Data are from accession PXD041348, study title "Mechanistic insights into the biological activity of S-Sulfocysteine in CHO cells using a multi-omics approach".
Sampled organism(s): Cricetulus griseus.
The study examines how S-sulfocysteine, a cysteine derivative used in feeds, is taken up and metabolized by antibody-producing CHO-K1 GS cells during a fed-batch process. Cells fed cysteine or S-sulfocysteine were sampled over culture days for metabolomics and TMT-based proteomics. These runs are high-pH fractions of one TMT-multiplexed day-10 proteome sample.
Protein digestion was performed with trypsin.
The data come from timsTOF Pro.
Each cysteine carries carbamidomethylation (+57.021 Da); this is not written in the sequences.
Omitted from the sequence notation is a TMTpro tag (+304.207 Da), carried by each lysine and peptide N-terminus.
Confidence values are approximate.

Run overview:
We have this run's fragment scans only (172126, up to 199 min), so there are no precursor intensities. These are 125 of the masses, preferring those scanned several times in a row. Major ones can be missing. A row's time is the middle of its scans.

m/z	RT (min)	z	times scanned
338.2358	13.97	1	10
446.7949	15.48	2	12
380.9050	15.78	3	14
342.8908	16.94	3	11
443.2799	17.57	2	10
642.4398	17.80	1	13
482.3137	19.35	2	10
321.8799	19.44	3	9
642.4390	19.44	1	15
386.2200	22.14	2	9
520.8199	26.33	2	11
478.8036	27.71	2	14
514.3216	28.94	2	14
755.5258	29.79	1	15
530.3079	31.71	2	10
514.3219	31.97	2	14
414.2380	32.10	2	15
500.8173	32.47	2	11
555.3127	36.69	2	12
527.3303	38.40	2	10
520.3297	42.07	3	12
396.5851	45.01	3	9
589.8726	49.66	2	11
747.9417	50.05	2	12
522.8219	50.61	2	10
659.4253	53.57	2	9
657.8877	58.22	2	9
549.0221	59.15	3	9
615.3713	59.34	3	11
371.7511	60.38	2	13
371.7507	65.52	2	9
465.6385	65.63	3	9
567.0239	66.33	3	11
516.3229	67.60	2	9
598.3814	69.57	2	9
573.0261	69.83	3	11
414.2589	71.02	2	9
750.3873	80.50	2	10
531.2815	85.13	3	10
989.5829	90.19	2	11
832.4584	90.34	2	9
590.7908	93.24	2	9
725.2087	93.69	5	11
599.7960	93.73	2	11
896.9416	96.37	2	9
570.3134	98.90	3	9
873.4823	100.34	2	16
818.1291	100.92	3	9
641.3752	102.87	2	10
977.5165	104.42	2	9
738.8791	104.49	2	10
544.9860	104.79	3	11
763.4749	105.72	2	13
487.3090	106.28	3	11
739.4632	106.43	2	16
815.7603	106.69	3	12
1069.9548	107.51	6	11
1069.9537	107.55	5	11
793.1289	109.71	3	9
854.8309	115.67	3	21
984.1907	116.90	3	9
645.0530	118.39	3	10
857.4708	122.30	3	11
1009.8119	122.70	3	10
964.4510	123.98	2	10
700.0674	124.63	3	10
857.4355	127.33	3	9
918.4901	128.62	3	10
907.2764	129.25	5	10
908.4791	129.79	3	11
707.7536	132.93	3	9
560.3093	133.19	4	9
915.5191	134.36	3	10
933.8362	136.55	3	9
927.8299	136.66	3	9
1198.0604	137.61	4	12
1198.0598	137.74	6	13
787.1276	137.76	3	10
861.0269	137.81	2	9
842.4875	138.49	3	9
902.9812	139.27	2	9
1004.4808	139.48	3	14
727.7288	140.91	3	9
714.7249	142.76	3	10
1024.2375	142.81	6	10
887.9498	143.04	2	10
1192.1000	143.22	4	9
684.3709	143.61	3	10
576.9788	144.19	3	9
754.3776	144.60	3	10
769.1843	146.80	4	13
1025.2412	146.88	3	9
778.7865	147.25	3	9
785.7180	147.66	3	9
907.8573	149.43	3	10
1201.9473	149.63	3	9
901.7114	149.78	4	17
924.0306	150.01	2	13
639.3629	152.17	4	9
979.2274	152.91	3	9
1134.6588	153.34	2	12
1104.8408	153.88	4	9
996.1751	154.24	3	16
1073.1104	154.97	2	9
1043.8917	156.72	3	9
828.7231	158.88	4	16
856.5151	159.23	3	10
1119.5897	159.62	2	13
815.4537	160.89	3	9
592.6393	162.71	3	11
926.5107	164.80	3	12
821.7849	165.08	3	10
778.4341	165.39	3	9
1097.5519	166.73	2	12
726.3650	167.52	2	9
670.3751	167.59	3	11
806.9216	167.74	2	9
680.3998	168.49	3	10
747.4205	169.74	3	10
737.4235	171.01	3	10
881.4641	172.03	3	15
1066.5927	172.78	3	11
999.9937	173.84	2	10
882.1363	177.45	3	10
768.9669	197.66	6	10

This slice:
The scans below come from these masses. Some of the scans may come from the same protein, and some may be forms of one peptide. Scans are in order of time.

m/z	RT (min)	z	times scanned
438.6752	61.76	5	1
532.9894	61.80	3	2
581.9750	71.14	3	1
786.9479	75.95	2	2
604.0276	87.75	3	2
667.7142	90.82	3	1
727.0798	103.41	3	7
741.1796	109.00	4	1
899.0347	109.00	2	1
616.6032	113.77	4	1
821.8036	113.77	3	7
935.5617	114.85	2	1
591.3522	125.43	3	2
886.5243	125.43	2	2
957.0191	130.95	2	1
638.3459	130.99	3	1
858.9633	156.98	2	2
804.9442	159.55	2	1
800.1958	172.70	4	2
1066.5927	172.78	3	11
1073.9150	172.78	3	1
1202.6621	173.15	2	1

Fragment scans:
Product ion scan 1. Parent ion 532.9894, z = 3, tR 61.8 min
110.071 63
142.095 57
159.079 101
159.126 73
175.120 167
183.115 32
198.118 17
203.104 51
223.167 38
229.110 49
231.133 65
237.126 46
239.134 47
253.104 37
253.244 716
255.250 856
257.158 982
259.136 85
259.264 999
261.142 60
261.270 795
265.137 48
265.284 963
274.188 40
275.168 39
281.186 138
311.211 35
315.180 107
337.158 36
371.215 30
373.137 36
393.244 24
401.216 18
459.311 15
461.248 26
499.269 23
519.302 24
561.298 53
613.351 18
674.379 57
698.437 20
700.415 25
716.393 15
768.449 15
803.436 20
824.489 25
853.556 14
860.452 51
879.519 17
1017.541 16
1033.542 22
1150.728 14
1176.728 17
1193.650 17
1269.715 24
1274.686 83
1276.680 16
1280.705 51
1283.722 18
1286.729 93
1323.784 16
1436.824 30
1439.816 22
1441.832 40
Matched peaks: 175.120 y1, 274.188 y2, 561.298 y5, 674.379 y6, 803.436 y7, 860.452 y8, 1323.784 b7, 257.158 y2-NH3, 1176.728 b6-H2O
Possible sequences:
  KGEITGEVR (65%)
  KGELTGEVR (35%)
These differ only by I and L, which have the same mass.

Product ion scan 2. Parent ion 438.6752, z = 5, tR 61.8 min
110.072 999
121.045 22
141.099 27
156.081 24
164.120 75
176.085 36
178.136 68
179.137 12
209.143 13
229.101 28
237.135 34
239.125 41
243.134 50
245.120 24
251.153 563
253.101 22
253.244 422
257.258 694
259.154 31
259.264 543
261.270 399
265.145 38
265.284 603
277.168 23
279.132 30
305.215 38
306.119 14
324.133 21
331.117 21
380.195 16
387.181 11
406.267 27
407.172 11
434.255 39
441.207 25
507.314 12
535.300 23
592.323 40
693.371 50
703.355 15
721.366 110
Matched peaks: 434.255 b1, 535.300 b2, 592.323 b3, 721.366 b4, 703.355 b4-H2O, 406.267 a1, 507.314 a2, 693.371 a4, 306.119 int(GEH-H2O), 324.133 int(GEH), 380.195 int(EHL), 110.072 imm. H, 305.215 intact tag
Possible sequences:
  ETGEHLVHVKK (80%)

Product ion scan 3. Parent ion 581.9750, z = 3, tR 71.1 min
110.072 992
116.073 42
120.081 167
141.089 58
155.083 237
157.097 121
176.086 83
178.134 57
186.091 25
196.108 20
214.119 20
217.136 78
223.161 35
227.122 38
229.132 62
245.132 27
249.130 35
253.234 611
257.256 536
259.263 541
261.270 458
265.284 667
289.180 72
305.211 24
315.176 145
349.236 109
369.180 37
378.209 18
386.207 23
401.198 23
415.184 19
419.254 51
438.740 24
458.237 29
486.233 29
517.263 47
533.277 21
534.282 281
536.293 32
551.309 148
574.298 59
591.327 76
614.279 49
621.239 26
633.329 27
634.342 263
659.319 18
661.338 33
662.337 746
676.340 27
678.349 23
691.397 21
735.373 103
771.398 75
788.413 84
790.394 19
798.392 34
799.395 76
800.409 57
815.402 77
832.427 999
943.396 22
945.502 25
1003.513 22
Matched peaks: 591.327 y5, 678.349 y6, 735.373 y7, 832.427 y8, 945.502 y9, 419.254 b1, 534.282 b2, 662.337 b3, 799.395 b4, 229.132 y2-NH3, 574.298 y5-NH3, 661.338 y6-NH3, 815.402 y8-NH3, 533.277 y10-NH3²⁺, 517.263 b2-NH3, 634.342 a3, 771.398 a4, 486.233 int(PGSPF), 110.072 imm. H, 120.081 imm. F, 305.211 intact tag
Possible sequences:
  NDQHIPGSPFTAR (99%)

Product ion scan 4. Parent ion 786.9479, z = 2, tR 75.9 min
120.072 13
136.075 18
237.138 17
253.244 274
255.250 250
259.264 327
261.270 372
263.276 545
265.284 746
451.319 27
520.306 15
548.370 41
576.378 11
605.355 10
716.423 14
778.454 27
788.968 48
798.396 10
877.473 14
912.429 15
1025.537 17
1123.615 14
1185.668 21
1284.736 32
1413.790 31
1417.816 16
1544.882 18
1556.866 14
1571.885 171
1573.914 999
Matched peaks: 451.319 y1, 548.370 y2, 798.396 b5, 912.429 b6, 1025.537 b7, 136.075 imm. Y
Possible sequences:
  TYGGDNIPK (75%)

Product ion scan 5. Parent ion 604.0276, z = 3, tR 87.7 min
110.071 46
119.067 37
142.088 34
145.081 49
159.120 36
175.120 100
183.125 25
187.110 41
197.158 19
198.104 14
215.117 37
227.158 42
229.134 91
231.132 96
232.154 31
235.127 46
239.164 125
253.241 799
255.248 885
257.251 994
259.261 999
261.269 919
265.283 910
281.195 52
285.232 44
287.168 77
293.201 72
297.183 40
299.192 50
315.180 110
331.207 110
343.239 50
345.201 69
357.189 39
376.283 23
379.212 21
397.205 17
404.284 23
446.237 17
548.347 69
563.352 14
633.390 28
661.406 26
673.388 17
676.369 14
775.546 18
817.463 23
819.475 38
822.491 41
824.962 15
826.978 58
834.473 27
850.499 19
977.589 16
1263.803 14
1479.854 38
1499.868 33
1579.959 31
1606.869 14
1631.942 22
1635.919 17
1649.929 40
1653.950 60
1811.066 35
Matched peaks: 175.120 y1, 331.207 y3, 446.237 y4, 977.589 y6, 404.284 b1, 548.347 b3, 633.390 b7²⁺, 1479.854 b9, 215.117 y2-NH3, 376.283 a1
Possible sequences:
  VSGLGDKVDVGR (90%)

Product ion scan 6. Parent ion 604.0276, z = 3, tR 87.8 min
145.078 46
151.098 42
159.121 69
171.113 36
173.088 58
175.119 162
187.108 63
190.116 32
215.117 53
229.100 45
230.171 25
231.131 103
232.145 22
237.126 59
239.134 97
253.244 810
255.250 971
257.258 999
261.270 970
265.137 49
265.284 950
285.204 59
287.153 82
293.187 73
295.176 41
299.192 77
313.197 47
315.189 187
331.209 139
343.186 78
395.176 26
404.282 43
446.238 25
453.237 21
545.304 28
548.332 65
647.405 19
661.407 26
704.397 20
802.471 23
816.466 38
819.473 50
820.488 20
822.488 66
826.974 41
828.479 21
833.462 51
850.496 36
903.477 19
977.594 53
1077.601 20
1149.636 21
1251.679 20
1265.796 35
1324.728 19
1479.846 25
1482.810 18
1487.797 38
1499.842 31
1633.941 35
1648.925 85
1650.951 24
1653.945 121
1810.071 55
The same precursor as scan 5 and at about the same time. Shared peaks include that scan's b1, b9, y1, y3, y4 and y6.
Matched peaks: 175.119 y1, 232.145 y2, 331.209 y3, 446.238 y4, 545.304 y5, 977.594 y6, 1149.636 y8, 404.282 b1, 548.332 b3, 833.462 b6, 1265.796 b7, 1479.846 b9, 215.117 y2-NH3, 313.197 y3-H2O, 1810.071 precursor
Possible sequences:
  VSGLGDKVDVGR (90%)

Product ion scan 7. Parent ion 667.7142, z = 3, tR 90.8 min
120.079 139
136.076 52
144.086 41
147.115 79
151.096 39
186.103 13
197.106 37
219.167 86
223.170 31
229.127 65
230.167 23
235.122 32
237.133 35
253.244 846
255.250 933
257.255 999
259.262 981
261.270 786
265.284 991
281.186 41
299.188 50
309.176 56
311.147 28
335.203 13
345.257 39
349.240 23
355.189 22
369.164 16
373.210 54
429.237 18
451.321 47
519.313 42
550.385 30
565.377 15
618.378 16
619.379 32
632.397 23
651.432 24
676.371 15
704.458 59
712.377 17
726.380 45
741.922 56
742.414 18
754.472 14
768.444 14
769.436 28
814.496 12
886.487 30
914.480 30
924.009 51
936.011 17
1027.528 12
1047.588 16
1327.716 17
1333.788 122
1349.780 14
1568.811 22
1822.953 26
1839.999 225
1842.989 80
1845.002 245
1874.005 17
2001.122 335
Matched peaks: 451.321 y1, 550.385 y2, 651.432 y3, 741.922 y10²⁺, 519.313 b2, 618.378 b3, 726.380 b10²⁺, 2001.122 precursor, 120.079 imm. F
Possible sequences:
  VDVGRDQEFTVK (90%)

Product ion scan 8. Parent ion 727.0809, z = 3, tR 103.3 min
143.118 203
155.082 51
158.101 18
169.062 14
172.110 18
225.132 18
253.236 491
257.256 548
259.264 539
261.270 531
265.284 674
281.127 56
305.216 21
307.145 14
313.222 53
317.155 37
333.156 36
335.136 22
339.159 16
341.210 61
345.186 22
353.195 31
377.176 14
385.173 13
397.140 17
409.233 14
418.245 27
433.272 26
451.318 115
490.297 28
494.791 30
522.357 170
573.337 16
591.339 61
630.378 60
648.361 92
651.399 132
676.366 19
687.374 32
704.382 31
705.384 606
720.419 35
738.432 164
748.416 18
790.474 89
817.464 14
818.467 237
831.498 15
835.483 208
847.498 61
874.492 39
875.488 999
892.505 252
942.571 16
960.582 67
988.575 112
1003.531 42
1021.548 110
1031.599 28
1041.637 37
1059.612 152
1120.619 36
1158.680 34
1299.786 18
Matched peaks: 451.318 y1, 522.357 y2, 651.399 y3, 738.432 y4, 835.483 y5, 418.245 y5²⁺, 892.505 y6, 1021.548 y7, 1120.619 y8, 433.272 b2, 490.297 b3, 591.339 b4, 648.361 b5, 705.384 b6, 818.467 b7, 875.488 b8, 988.575 b9, 1059.612 b10, 1158.680 b11, 720.419 y4-H2O, 874.492 y6-H2O, 1003.531 y7-H2O, 573.337 b4-H2O, 687.374 b6-H2O, 790.474 a7, 847.498 a8, 960.582 a9, 155.082 int(GP), 385.173 int(PSEA), 305.216 intact tag
Possible sequences:
  GAGTGGLGLAVEGPSEAK (99%)

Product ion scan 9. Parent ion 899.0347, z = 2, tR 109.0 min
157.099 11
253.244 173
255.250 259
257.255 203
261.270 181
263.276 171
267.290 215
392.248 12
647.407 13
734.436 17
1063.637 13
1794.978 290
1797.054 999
Matched peaks: 1063.637 y7, 392.248 b1, 647.407 b4, 734.436 b5, 1797.054 precursor
Possible sequences:
  SVGVSPSLDLSK (90%)

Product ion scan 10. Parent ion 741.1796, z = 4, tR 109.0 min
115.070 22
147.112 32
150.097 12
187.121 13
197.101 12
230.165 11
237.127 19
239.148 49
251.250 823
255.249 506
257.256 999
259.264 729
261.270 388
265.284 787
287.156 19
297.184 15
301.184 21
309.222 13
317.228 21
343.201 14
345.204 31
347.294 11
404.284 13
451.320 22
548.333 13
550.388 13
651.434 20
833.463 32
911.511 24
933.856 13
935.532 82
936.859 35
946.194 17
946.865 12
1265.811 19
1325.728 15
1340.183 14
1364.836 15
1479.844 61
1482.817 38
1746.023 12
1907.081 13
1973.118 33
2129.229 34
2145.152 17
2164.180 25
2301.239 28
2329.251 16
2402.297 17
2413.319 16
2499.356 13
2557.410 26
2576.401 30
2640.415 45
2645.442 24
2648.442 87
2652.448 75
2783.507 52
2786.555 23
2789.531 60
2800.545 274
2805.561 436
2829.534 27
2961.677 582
Against scan 7, this peptide measures about 960.57 Da heavier. The peaks in common include that scan's y1, y2 and y3.
Matched peaks: 451.320 y1, 550.388 y2, 651.434 y3, 1482.817 y10, 2129.229 y13, 2301.239 y15, 404.284 b1, 548.333 b3, 833.463 b6, 1364.836 b8, 1479.844 b9, 1907.081 b13, 2164.180 b15, 2961.677 precursor
Possible sequences:
  VSGLGDKVDVGRDQEFTVK (90%)

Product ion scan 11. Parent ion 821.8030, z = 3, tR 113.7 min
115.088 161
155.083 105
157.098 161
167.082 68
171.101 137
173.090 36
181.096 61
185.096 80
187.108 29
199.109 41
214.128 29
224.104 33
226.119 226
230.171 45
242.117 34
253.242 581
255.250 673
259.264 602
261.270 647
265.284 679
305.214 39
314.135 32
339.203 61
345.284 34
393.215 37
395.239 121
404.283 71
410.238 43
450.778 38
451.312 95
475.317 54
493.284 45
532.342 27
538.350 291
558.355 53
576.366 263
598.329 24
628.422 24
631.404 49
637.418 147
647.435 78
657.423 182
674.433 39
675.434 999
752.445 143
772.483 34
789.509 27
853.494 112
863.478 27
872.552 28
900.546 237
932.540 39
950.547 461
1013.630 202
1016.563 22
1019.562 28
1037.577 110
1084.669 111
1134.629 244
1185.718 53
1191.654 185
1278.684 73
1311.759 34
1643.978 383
Matched peaks: 538.350 y2, 637.418 y3, 752.445 y4, 853.494 y5, 950.547 y6, 1037.577 y7, 1134.629 y8, 1191.654 y9, 1278.684 y10, 404.283 b1, 475.317 b2, 576.366 b3, 675.434 b4, 772.483 b5, 900.546 b6, 1013.630 b7, 1084.669 b8, 1185.718 b9, 932.540 y6-H2O, 1019.562 y7-H2O, 558.355 b3-H2O, 657.423 b4-H2O, 1311.759 b11-H2O, 647.435 a4, 872.552 a6, 155.083 int(GP), 173.090 int(AT), 181.096 int(PT-H2O), 187.108 int(VS), 199.109 int(PT), 226.119 int(PQ), 314.135 int(PTD), 339.203 int(PQL), 410.238 int(PQLA), 305.214 intact tag
Possible sequences:
  VATVPQLATSGPSPTDVSK (99%)

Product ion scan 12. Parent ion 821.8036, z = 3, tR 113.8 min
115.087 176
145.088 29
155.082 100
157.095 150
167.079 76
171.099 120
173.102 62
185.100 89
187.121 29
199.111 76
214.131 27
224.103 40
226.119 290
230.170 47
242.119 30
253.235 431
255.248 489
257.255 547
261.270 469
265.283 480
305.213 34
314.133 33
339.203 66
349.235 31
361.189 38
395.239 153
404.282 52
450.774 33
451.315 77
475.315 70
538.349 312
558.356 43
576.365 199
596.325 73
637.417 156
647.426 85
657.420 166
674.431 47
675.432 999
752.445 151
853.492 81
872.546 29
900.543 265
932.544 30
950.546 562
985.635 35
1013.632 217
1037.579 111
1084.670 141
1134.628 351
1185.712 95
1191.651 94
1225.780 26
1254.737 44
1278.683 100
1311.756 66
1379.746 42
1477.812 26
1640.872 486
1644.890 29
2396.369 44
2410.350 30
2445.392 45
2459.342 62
Same precursor as scan 11 and at about the same time. The peaks in common include that scan's y3, y4, y5, y6, y7, y8, y9 and y10.
Matched peaks: 451.315 y1, 538.349 y2, 637.417 y3, 752.445 y4, 853.492 y5, 950.546 y6, 1037.579 y7, 1134.628 y8, 1191.651 y9, 596.325 y9²⁺, 1278.683 y10, 404.282 b1, 475.315 b2, 576.365 b3, 675.432 b4, 900.543 b6, 1013.632 b7, 1084.670 b8, 1185.712 b9, 932.544 y6-H2O, 558.356 b3-H2O, 657.420 b4-H2O, 1254.737 b10-H2O, 1311.756 b11-H2O, 872.546 a6, 985.635 a7, 155.082 int(GP), 226.119 int(PQ), 314.133 int(PTD), 339.203 int(PQL), 305.213 intact tag
Possible sequences:
  VATVPQLATSGPSPTDVSK (99%)

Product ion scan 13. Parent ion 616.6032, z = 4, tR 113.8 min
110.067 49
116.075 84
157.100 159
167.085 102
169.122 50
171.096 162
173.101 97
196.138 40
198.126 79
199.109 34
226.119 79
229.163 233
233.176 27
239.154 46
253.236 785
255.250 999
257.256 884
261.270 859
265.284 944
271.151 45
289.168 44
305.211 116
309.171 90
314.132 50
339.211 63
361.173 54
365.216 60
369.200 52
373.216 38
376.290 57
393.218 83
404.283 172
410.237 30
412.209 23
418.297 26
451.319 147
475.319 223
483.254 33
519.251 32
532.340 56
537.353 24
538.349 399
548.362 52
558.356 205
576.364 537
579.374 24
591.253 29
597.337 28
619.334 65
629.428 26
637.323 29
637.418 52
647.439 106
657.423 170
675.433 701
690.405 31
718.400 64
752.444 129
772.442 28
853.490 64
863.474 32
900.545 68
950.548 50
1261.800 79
Same neutral mass as scan 11, at another charge and at about the same time. Recurring here: that scan's b3, b4, b6, y2, y3, y4, y5 and y6.
Matched peaks: 451.319 y1, 538.349 y2, 637.418 y3, 752.444 y4, 853.490 y5, 950.548 y6, 404.283 b1, 475.319 b2, 576.364 b3, 675.433 b4, 900.545 b6, 558.356 b3-H2O, 657.423 b4-H2O, 376.290 a1, 647.439 a4, 314.132 int(PTD), 410.237 int(PQLA), 305.211 intact tag
Possible sequences:
  VATVPQLATSGPSPTDVSK (99%)

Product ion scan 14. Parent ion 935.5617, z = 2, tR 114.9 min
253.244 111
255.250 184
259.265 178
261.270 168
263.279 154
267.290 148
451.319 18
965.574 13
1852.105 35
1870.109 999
Matched peaks: 451.319 y1, 965.574 y6, 1870.109 precursor
Possible sequences:
  LTVSSLQESGLK (60%)

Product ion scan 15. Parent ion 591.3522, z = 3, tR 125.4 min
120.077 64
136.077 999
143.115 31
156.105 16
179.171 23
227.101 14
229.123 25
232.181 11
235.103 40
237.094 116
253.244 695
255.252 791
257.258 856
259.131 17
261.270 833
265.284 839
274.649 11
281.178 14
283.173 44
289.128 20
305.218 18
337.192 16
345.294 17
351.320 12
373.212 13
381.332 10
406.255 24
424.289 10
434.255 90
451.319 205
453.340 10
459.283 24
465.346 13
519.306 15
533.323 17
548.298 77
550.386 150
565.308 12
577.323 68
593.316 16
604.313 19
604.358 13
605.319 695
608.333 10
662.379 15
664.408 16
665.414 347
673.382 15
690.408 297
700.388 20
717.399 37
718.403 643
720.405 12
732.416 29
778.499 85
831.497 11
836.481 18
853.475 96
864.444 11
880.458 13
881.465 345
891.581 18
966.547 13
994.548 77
Matched peaks: 451.319 y1, 550.386 y2, 665.414 y3, 778.499 y4, 891.581 y5, 434.255 b1, 548.298 b2, 605.319 b3, 718.403 b4, 881.465 b5, 994.548 b6, 700.388 b4-H2O, 864.444 b5-NH3, 577.323 a3, 690.408 a4, 853.475 a5, 136.077 imm. Y
Possible sequences:
  ENGIYLIDVK (99%)

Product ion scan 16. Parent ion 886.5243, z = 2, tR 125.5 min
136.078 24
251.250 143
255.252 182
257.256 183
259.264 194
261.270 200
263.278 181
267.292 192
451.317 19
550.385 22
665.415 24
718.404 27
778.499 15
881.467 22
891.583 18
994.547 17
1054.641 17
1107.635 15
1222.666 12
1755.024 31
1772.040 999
The same neutral mass as scan 15, in a different charge state and at about the same time. Recurring here: scan 15's b4, b5, b6, y1, y2, y3, y4 and y5.
Matched peaks: 451.317 y1, 550.385 y2, 665.415 y3, 778.499 y4, 891.583 y5, 1054.641 y6, 718.404 b4, 881.467 b5, 994.547 b6, 1107.635 b7, 1222.666 b8, 1772.040 precursor, 136.078 imm. Y
Possible sequences:
  ENGIYLIDVK (90%)

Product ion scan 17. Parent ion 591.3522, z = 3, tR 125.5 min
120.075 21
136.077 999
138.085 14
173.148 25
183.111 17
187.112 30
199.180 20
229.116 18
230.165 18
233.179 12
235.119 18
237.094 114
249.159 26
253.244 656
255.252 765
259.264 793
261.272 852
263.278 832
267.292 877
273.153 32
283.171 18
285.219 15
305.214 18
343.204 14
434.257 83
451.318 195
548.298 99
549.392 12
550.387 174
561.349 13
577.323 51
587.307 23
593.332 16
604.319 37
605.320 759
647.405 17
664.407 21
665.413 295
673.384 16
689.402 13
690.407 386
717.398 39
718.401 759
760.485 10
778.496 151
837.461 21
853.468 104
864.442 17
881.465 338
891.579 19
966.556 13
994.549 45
Same precursor as scan 15 and at about the same time. The peaks in common include that scan's b4, b5, b6, y1, y2, y3, y4 and y5.
Matched peaks: 451.318 y1, 550.387 y2, 665.413 y3, 778.496 y4, 891.579 y5, 434.257 b1, 548.298 b2, 605.320 b3, 718.401 b4, 881.465 b5, 994.549 b6, 647.405 y3-H2O, 760.485 y4-H2O, 587.307 b3-H2O, 864.442 b5-NH3, 577.323 a3, 690.407 a4, 853.468 a5, 966.556 a6, 229.116 int(ID), 136.077 imm. Y, 305.214 intact tag
Possible sequences:
  ENGIYLIDVK (99%)

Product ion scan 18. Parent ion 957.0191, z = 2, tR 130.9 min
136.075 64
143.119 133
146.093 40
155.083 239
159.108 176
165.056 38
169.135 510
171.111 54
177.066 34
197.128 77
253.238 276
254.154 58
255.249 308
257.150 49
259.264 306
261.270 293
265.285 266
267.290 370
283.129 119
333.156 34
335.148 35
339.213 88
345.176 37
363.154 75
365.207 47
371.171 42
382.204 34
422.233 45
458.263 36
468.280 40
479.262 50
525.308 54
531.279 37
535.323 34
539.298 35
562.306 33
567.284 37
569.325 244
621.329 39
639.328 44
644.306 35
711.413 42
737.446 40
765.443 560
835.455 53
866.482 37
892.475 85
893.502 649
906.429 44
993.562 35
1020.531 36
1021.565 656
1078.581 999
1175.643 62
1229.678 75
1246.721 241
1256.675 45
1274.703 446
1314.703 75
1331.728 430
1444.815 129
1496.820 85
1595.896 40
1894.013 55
Matched peaks: 283.129 y2, 382.204 y3, 639.328 y6, 835.455 y8, 892.475 y9, 1020.531 y10, 468.280 b1, 569.325 b2, 765.443 b4, 893.502 b5, 1021.565 b6, 1078.581 b7, 1175.643 b8, 1274.703 b9, 1331.728 b10, 1444.815 b11, 621.329 y6-H2O, 1256.675 b9-H2O, 1314.703 b10-NH3, 737.446 a4, 993.562 a6, 143.119 int(GI-CO), 155.083 int(GP), 169.135 int(PV-CO), 171.111 int(GI), 197.128 int(PV), 136.075 imm. Y
Possible sequences:
  YTPVQQGPVGISVTY (99%)

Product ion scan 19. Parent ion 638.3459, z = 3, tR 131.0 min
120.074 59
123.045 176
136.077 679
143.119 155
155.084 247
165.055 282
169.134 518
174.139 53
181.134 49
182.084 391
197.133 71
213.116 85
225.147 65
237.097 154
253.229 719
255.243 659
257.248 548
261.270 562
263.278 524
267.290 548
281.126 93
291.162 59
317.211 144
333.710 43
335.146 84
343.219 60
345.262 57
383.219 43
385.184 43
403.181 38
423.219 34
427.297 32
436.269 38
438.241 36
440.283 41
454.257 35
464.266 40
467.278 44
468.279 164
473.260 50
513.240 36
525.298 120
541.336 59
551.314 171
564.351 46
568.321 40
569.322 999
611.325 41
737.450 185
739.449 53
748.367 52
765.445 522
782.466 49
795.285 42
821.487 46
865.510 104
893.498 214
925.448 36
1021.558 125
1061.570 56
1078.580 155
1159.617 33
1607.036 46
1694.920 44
The same neutral mass as scan 18, at another charge and at about the same time. The peaks in common include scan 18's b1, b2, b4, b5, b6 and b7.
Matched peaks: 182.084 y1, 468.279 b1, 569.322 b2, 765.445 b4, 893.498 b5, 1021.558 b6, 1078.580 b7, 551.314 b2-H2O, 1061.570 b7-NH3, 440.283 a1, 541.336 a2, 737.450 a4, 865.510 a5, 136.077 imm. Y
Possible sequences:
  YTPVQQGPVGISVTY (99%)

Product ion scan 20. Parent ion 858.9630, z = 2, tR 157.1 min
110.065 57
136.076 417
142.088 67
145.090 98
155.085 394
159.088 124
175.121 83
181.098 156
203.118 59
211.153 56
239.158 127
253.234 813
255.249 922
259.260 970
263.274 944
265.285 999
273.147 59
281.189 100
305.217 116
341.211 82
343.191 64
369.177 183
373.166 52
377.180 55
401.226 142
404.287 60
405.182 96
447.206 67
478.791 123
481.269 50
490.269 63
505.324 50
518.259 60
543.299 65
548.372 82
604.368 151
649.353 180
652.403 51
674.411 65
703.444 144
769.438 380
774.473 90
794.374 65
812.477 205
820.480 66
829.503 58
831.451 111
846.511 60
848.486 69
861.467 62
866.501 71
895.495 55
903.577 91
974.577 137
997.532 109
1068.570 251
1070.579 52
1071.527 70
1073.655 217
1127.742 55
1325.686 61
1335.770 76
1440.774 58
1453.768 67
Matched peaks: 649.353 y6, 404.287 b1, 505.324 b2, 769.438 b4, 866.501 b5, 997.532 b6, 1068.570 b7, 848.486 b5-H2O, 136.076 imm. Y
Possible sequences:
  VTYTPMAPGSYLI (75%)

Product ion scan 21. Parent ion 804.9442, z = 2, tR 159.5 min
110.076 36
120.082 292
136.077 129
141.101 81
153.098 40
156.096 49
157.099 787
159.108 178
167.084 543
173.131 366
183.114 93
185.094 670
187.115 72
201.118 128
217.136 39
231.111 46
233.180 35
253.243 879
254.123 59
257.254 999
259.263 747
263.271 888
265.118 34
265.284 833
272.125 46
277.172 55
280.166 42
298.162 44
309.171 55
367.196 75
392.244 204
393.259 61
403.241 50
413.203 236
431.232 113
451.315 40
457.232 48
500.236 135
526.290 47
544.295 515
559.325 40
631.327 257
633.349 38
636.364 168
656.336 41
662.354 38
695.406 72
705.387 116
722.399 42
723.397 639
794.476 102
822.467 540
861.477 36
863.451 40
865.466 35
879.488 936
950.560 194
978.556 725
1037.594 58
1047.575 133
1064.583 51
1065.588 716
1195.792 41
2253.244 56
Matched peaks: 544.295 y5, 631.327 y6, 392.244 b1, 636.364 b3, 723.397 b4, 822.467 b5, 879.488 b6, 978.556 b7, 1065.588 b8, 526.290 y5-H2O, 705.387 b4-H2O, 861.477 b6-H2O, 1047.575 b8-H2O, 695.406 a4, 950.560 a7, 1037.594 a8, 272.125 int(SPS), 413.203 int(PSLD), 120.082 imm. F
Possible sequences:
  SPFSVGVSPSLDL (99%)

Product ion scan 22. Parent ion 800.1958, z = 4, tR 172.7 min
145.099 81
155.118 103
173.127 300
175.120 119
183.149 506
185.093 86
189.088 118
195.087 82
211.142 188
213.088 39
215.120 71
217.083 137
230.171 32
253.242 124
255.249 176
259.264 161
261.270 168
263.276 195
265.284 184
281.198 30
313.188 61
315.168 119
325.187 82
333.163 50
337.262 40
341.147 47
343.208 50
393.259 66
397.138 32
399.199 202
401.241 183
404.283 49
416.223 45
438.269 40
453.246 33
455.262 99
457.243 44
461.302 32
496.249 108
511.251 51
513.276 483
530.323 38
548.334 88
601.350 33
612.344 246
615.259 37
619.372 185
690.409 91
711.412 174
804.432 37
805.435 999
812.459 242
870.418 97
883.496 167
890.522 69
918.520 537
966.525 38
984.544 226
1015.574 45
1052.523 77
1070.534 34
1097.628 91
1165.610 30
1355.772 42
Matched peaks: 175.120 y1, 416.223 y4, 513.276 y5, 612.344 y6, 711.412 y7, 812.459 y8, 883.496 y9, 984.544 y10, 1097.628 y11, 404.283 b1, 461.302 b2, 548.334 b3, 619.372 b4, 690.409 b5, 805.435 b6, 918.520 b7, 1015.574 b8, 1355.772 b11, 399.199 y4-NH3, 496.249 y5-NH3, 966.525 y10-H2O, 530.323 b3-H2O, 890.522 a7, 183.149 int(IP-CO), 185.093 int(PS), 189.088 int(SE-CO), 211.142 int(IP), 217.083 int(SE), 315.168 int(NIS), 325.187 int(PIN), 438.269 int(IPIN)
Possible sequences:
  VGSAADIPINISETDLSLLTATVVPPSGR (99%)

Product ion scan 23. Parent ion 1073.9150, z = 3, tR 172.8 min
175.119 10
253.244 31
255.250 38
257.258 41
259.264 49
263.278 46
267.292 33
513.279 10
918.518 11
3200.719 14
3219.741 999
Matched peaks: 175.119 y1, 513.279 y5, 918.518 b7, 3219.741 precursor
Possible sequences:
  VGSAADIPINISETDLSLLTATVVPPSGR and a sodium ion in place of a proton (+21.982 Da), position not fixed by the fragments (40%)

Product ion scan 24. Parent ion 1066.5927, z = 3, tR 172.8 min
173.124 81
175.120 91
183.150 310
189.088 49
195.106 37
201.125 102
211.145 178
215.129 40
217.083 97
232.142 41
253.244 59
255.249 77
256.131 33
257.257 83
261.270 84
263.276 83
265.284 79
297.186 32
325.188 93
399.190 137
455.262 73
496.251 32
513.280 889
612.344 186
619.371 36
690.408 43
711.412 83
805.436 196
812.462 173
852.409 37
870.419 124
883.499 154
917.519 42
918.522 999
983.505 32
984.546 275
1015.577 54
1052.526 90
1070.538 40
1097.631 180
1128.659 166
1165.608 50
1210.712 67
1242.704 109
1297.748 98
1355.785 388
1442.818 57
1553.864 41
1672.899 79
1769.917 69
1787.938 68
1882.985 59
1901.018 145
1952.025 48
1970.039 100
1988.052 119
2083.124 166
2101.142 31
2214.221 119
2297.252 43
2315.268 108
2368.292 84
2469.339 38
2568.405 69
Same neutral mass as scan 22, at another charge and at about the same time. Shared peaks include scan 22's y1, y5, y6, y7, y8, y9, y10 and y11.
Matched peaks: 175.120 y1, 232.142 y2, 513.280 y5, 612.344 y6, 711.412 y7, 812.462 y8, 883.499 y9, 984.546 y10, 1097.631 y11, 1210.712 y12, 1297.748 y13, 619.371 b4, 690.408 b5, 805.436 b6, 918.522 b7, 1015.577 b8, 1128.659 b9, 1242.704 b10, 1355.785 b11, 1442.818 b12, 1672.899 b14, 1787.938 b15, 1901.018 b16, 1988.052 b17, 2101.142 b18, 2214.221 b19, 2315.268 b20, 496.251 y5-NH3, 1553.864 b13-H2O, 1769.917 b15-H2O, 1970.039 b17-H2O, 2083.124 b18-H2O, 2297.252 b20-H2O, 2368.292 b21-H2O, 2469.339 b22-H2O, 2568.405 b23-H2O, 183.150 int(IP-CO), 189.088 int(SE-CO), 201.125 int(IS), 211.145 int(IP), 217.083 int(SE), 325.188 int(PIN)
Possible sequences:
  VGSAADIPINISETDLSLLTATVVPPSGR (99%)

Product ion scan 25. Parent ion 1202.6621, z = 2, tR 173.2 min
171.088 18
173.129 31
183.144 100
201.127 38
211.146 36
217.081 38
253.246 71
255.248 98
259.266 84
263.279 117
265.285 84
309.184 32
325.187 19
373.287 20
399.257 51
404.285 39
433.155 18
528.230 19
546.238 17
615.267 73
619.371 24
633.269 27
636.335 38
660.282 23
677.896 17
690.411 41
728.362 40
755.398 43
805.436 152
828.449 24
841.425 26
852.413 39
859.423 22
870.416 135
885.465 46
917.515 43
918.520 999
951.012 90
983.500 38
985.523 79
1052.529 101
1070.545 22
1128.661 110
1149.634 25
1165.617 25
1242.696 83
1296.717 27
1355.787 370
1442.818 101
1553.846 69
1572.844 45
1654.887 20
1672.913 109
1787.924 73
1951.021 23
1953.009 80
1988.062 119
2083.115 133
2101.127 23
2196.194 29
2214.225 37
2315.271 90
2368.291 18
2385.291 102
Compared with scan 22, this peptide measures about 793.44 Da lighter. Shared peaks include scan 22's b1, b4, b5, b6, b7 and b11.
Matched peaks: 404.285 b1, 619.371 b4, 690.411 b5, 805.436 b6, 918.520 b7, 1128.661 b9, 1242.696 b10, 1355.787 b11, 1442.818 b12, 1672.913 b14, 1787.924 b15, 1988.062 b17, 2101.127 b18, 2214.225 b19, 2315.271 b20, 399.257 y4-H2O, 1553.846 b13-H2O, 1654.887 b14-H2O, 2083.115 b18-H2O, 2196.194 b19-H2O, 211.146 int(IP), 217.081 int(SE), 325.187 int(PIN), 433.155 int(SETD)
Possible sequences:
  VGSAADIPINISETDLSLLTA (99%)

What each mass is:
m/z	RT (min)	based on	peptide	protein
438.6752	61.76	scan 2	ETGEHLVHVKK (uncertain)	Flna, if the peptide is right
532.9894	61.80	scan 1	KGEITGEVR (I or L uncertain)	Flna
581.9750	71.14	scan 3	NDQHIPGSPFTAR	Flna
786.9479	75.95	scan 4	TYGGDNIPK (uncertain)	Flna, if the peptide is right
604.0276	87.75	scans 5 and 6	VSGLGDKVDVGR	Flna
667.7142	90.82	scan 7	VDVGRDQEFTVK	Flna
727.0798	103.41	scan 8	GAGTGGLGLAVEGPSEAK	Flna
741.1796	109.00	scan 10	VSGLGDKVDVGRDQEFTVK	Flna
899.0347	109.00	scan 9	SVGVSPSLDLSK	Flna
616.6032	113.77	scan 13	VATVPQLATSGPSPTDVSK	Flna
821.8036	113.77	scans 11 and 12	VATVPQLATSGPSPTDVSK	Flna
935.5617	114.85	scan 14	LTVSSLQESGLK (uncertain)	Flna, if the peptide is right
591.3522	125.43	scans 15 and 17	ENGIYLIDVK	Flna
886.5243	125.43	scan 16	ENGIYLIDVK	Flna
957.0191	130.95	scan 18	YTPVQQGPVGISVTY	Flna
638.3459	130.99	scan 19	YTPVQQGPVGISVTY	Flna
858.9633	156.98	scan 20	VTYTPMAPGSYLI (uncertain)	Flna, if the peptide is right
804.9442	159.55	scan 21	SPFSVGVSPSLDL	Flna
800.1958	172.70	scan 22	VGSAADIPINISETDLSLLTATVVPPSGR	Flna
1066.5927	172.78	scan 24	VGSAADIPINISETDLSLLTATVVPPSGR	Flna
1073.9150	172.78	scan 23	VGSAADIPINISETDLSLLTATVVPPSGR with a sodium ion in place of a proton (+21.982 Da); the site is not settled (only a guess)	Flna, if the peptide is right
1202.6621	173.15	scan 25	VGSAADIPINISETDLSLLTA	Flna

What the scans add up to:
- Scans 1, 3, 5, 6, 7, 8, 9, 10, 11, 12, 13, 15, 16, 17, 18, 19, 21, 22, 24 and 25: 13 peptides of Filamin, alpha (Flna, A0A8C2LZW1). These scans cover residues 937-951, 959-973, 976-994, 1382-1399, 1801-1809, 1939-1951, 1965-1993, 2396-2405 and 2541-2559 of its 2647 residues. Scans 2, 4, 14, 20 and 23 may belong here too.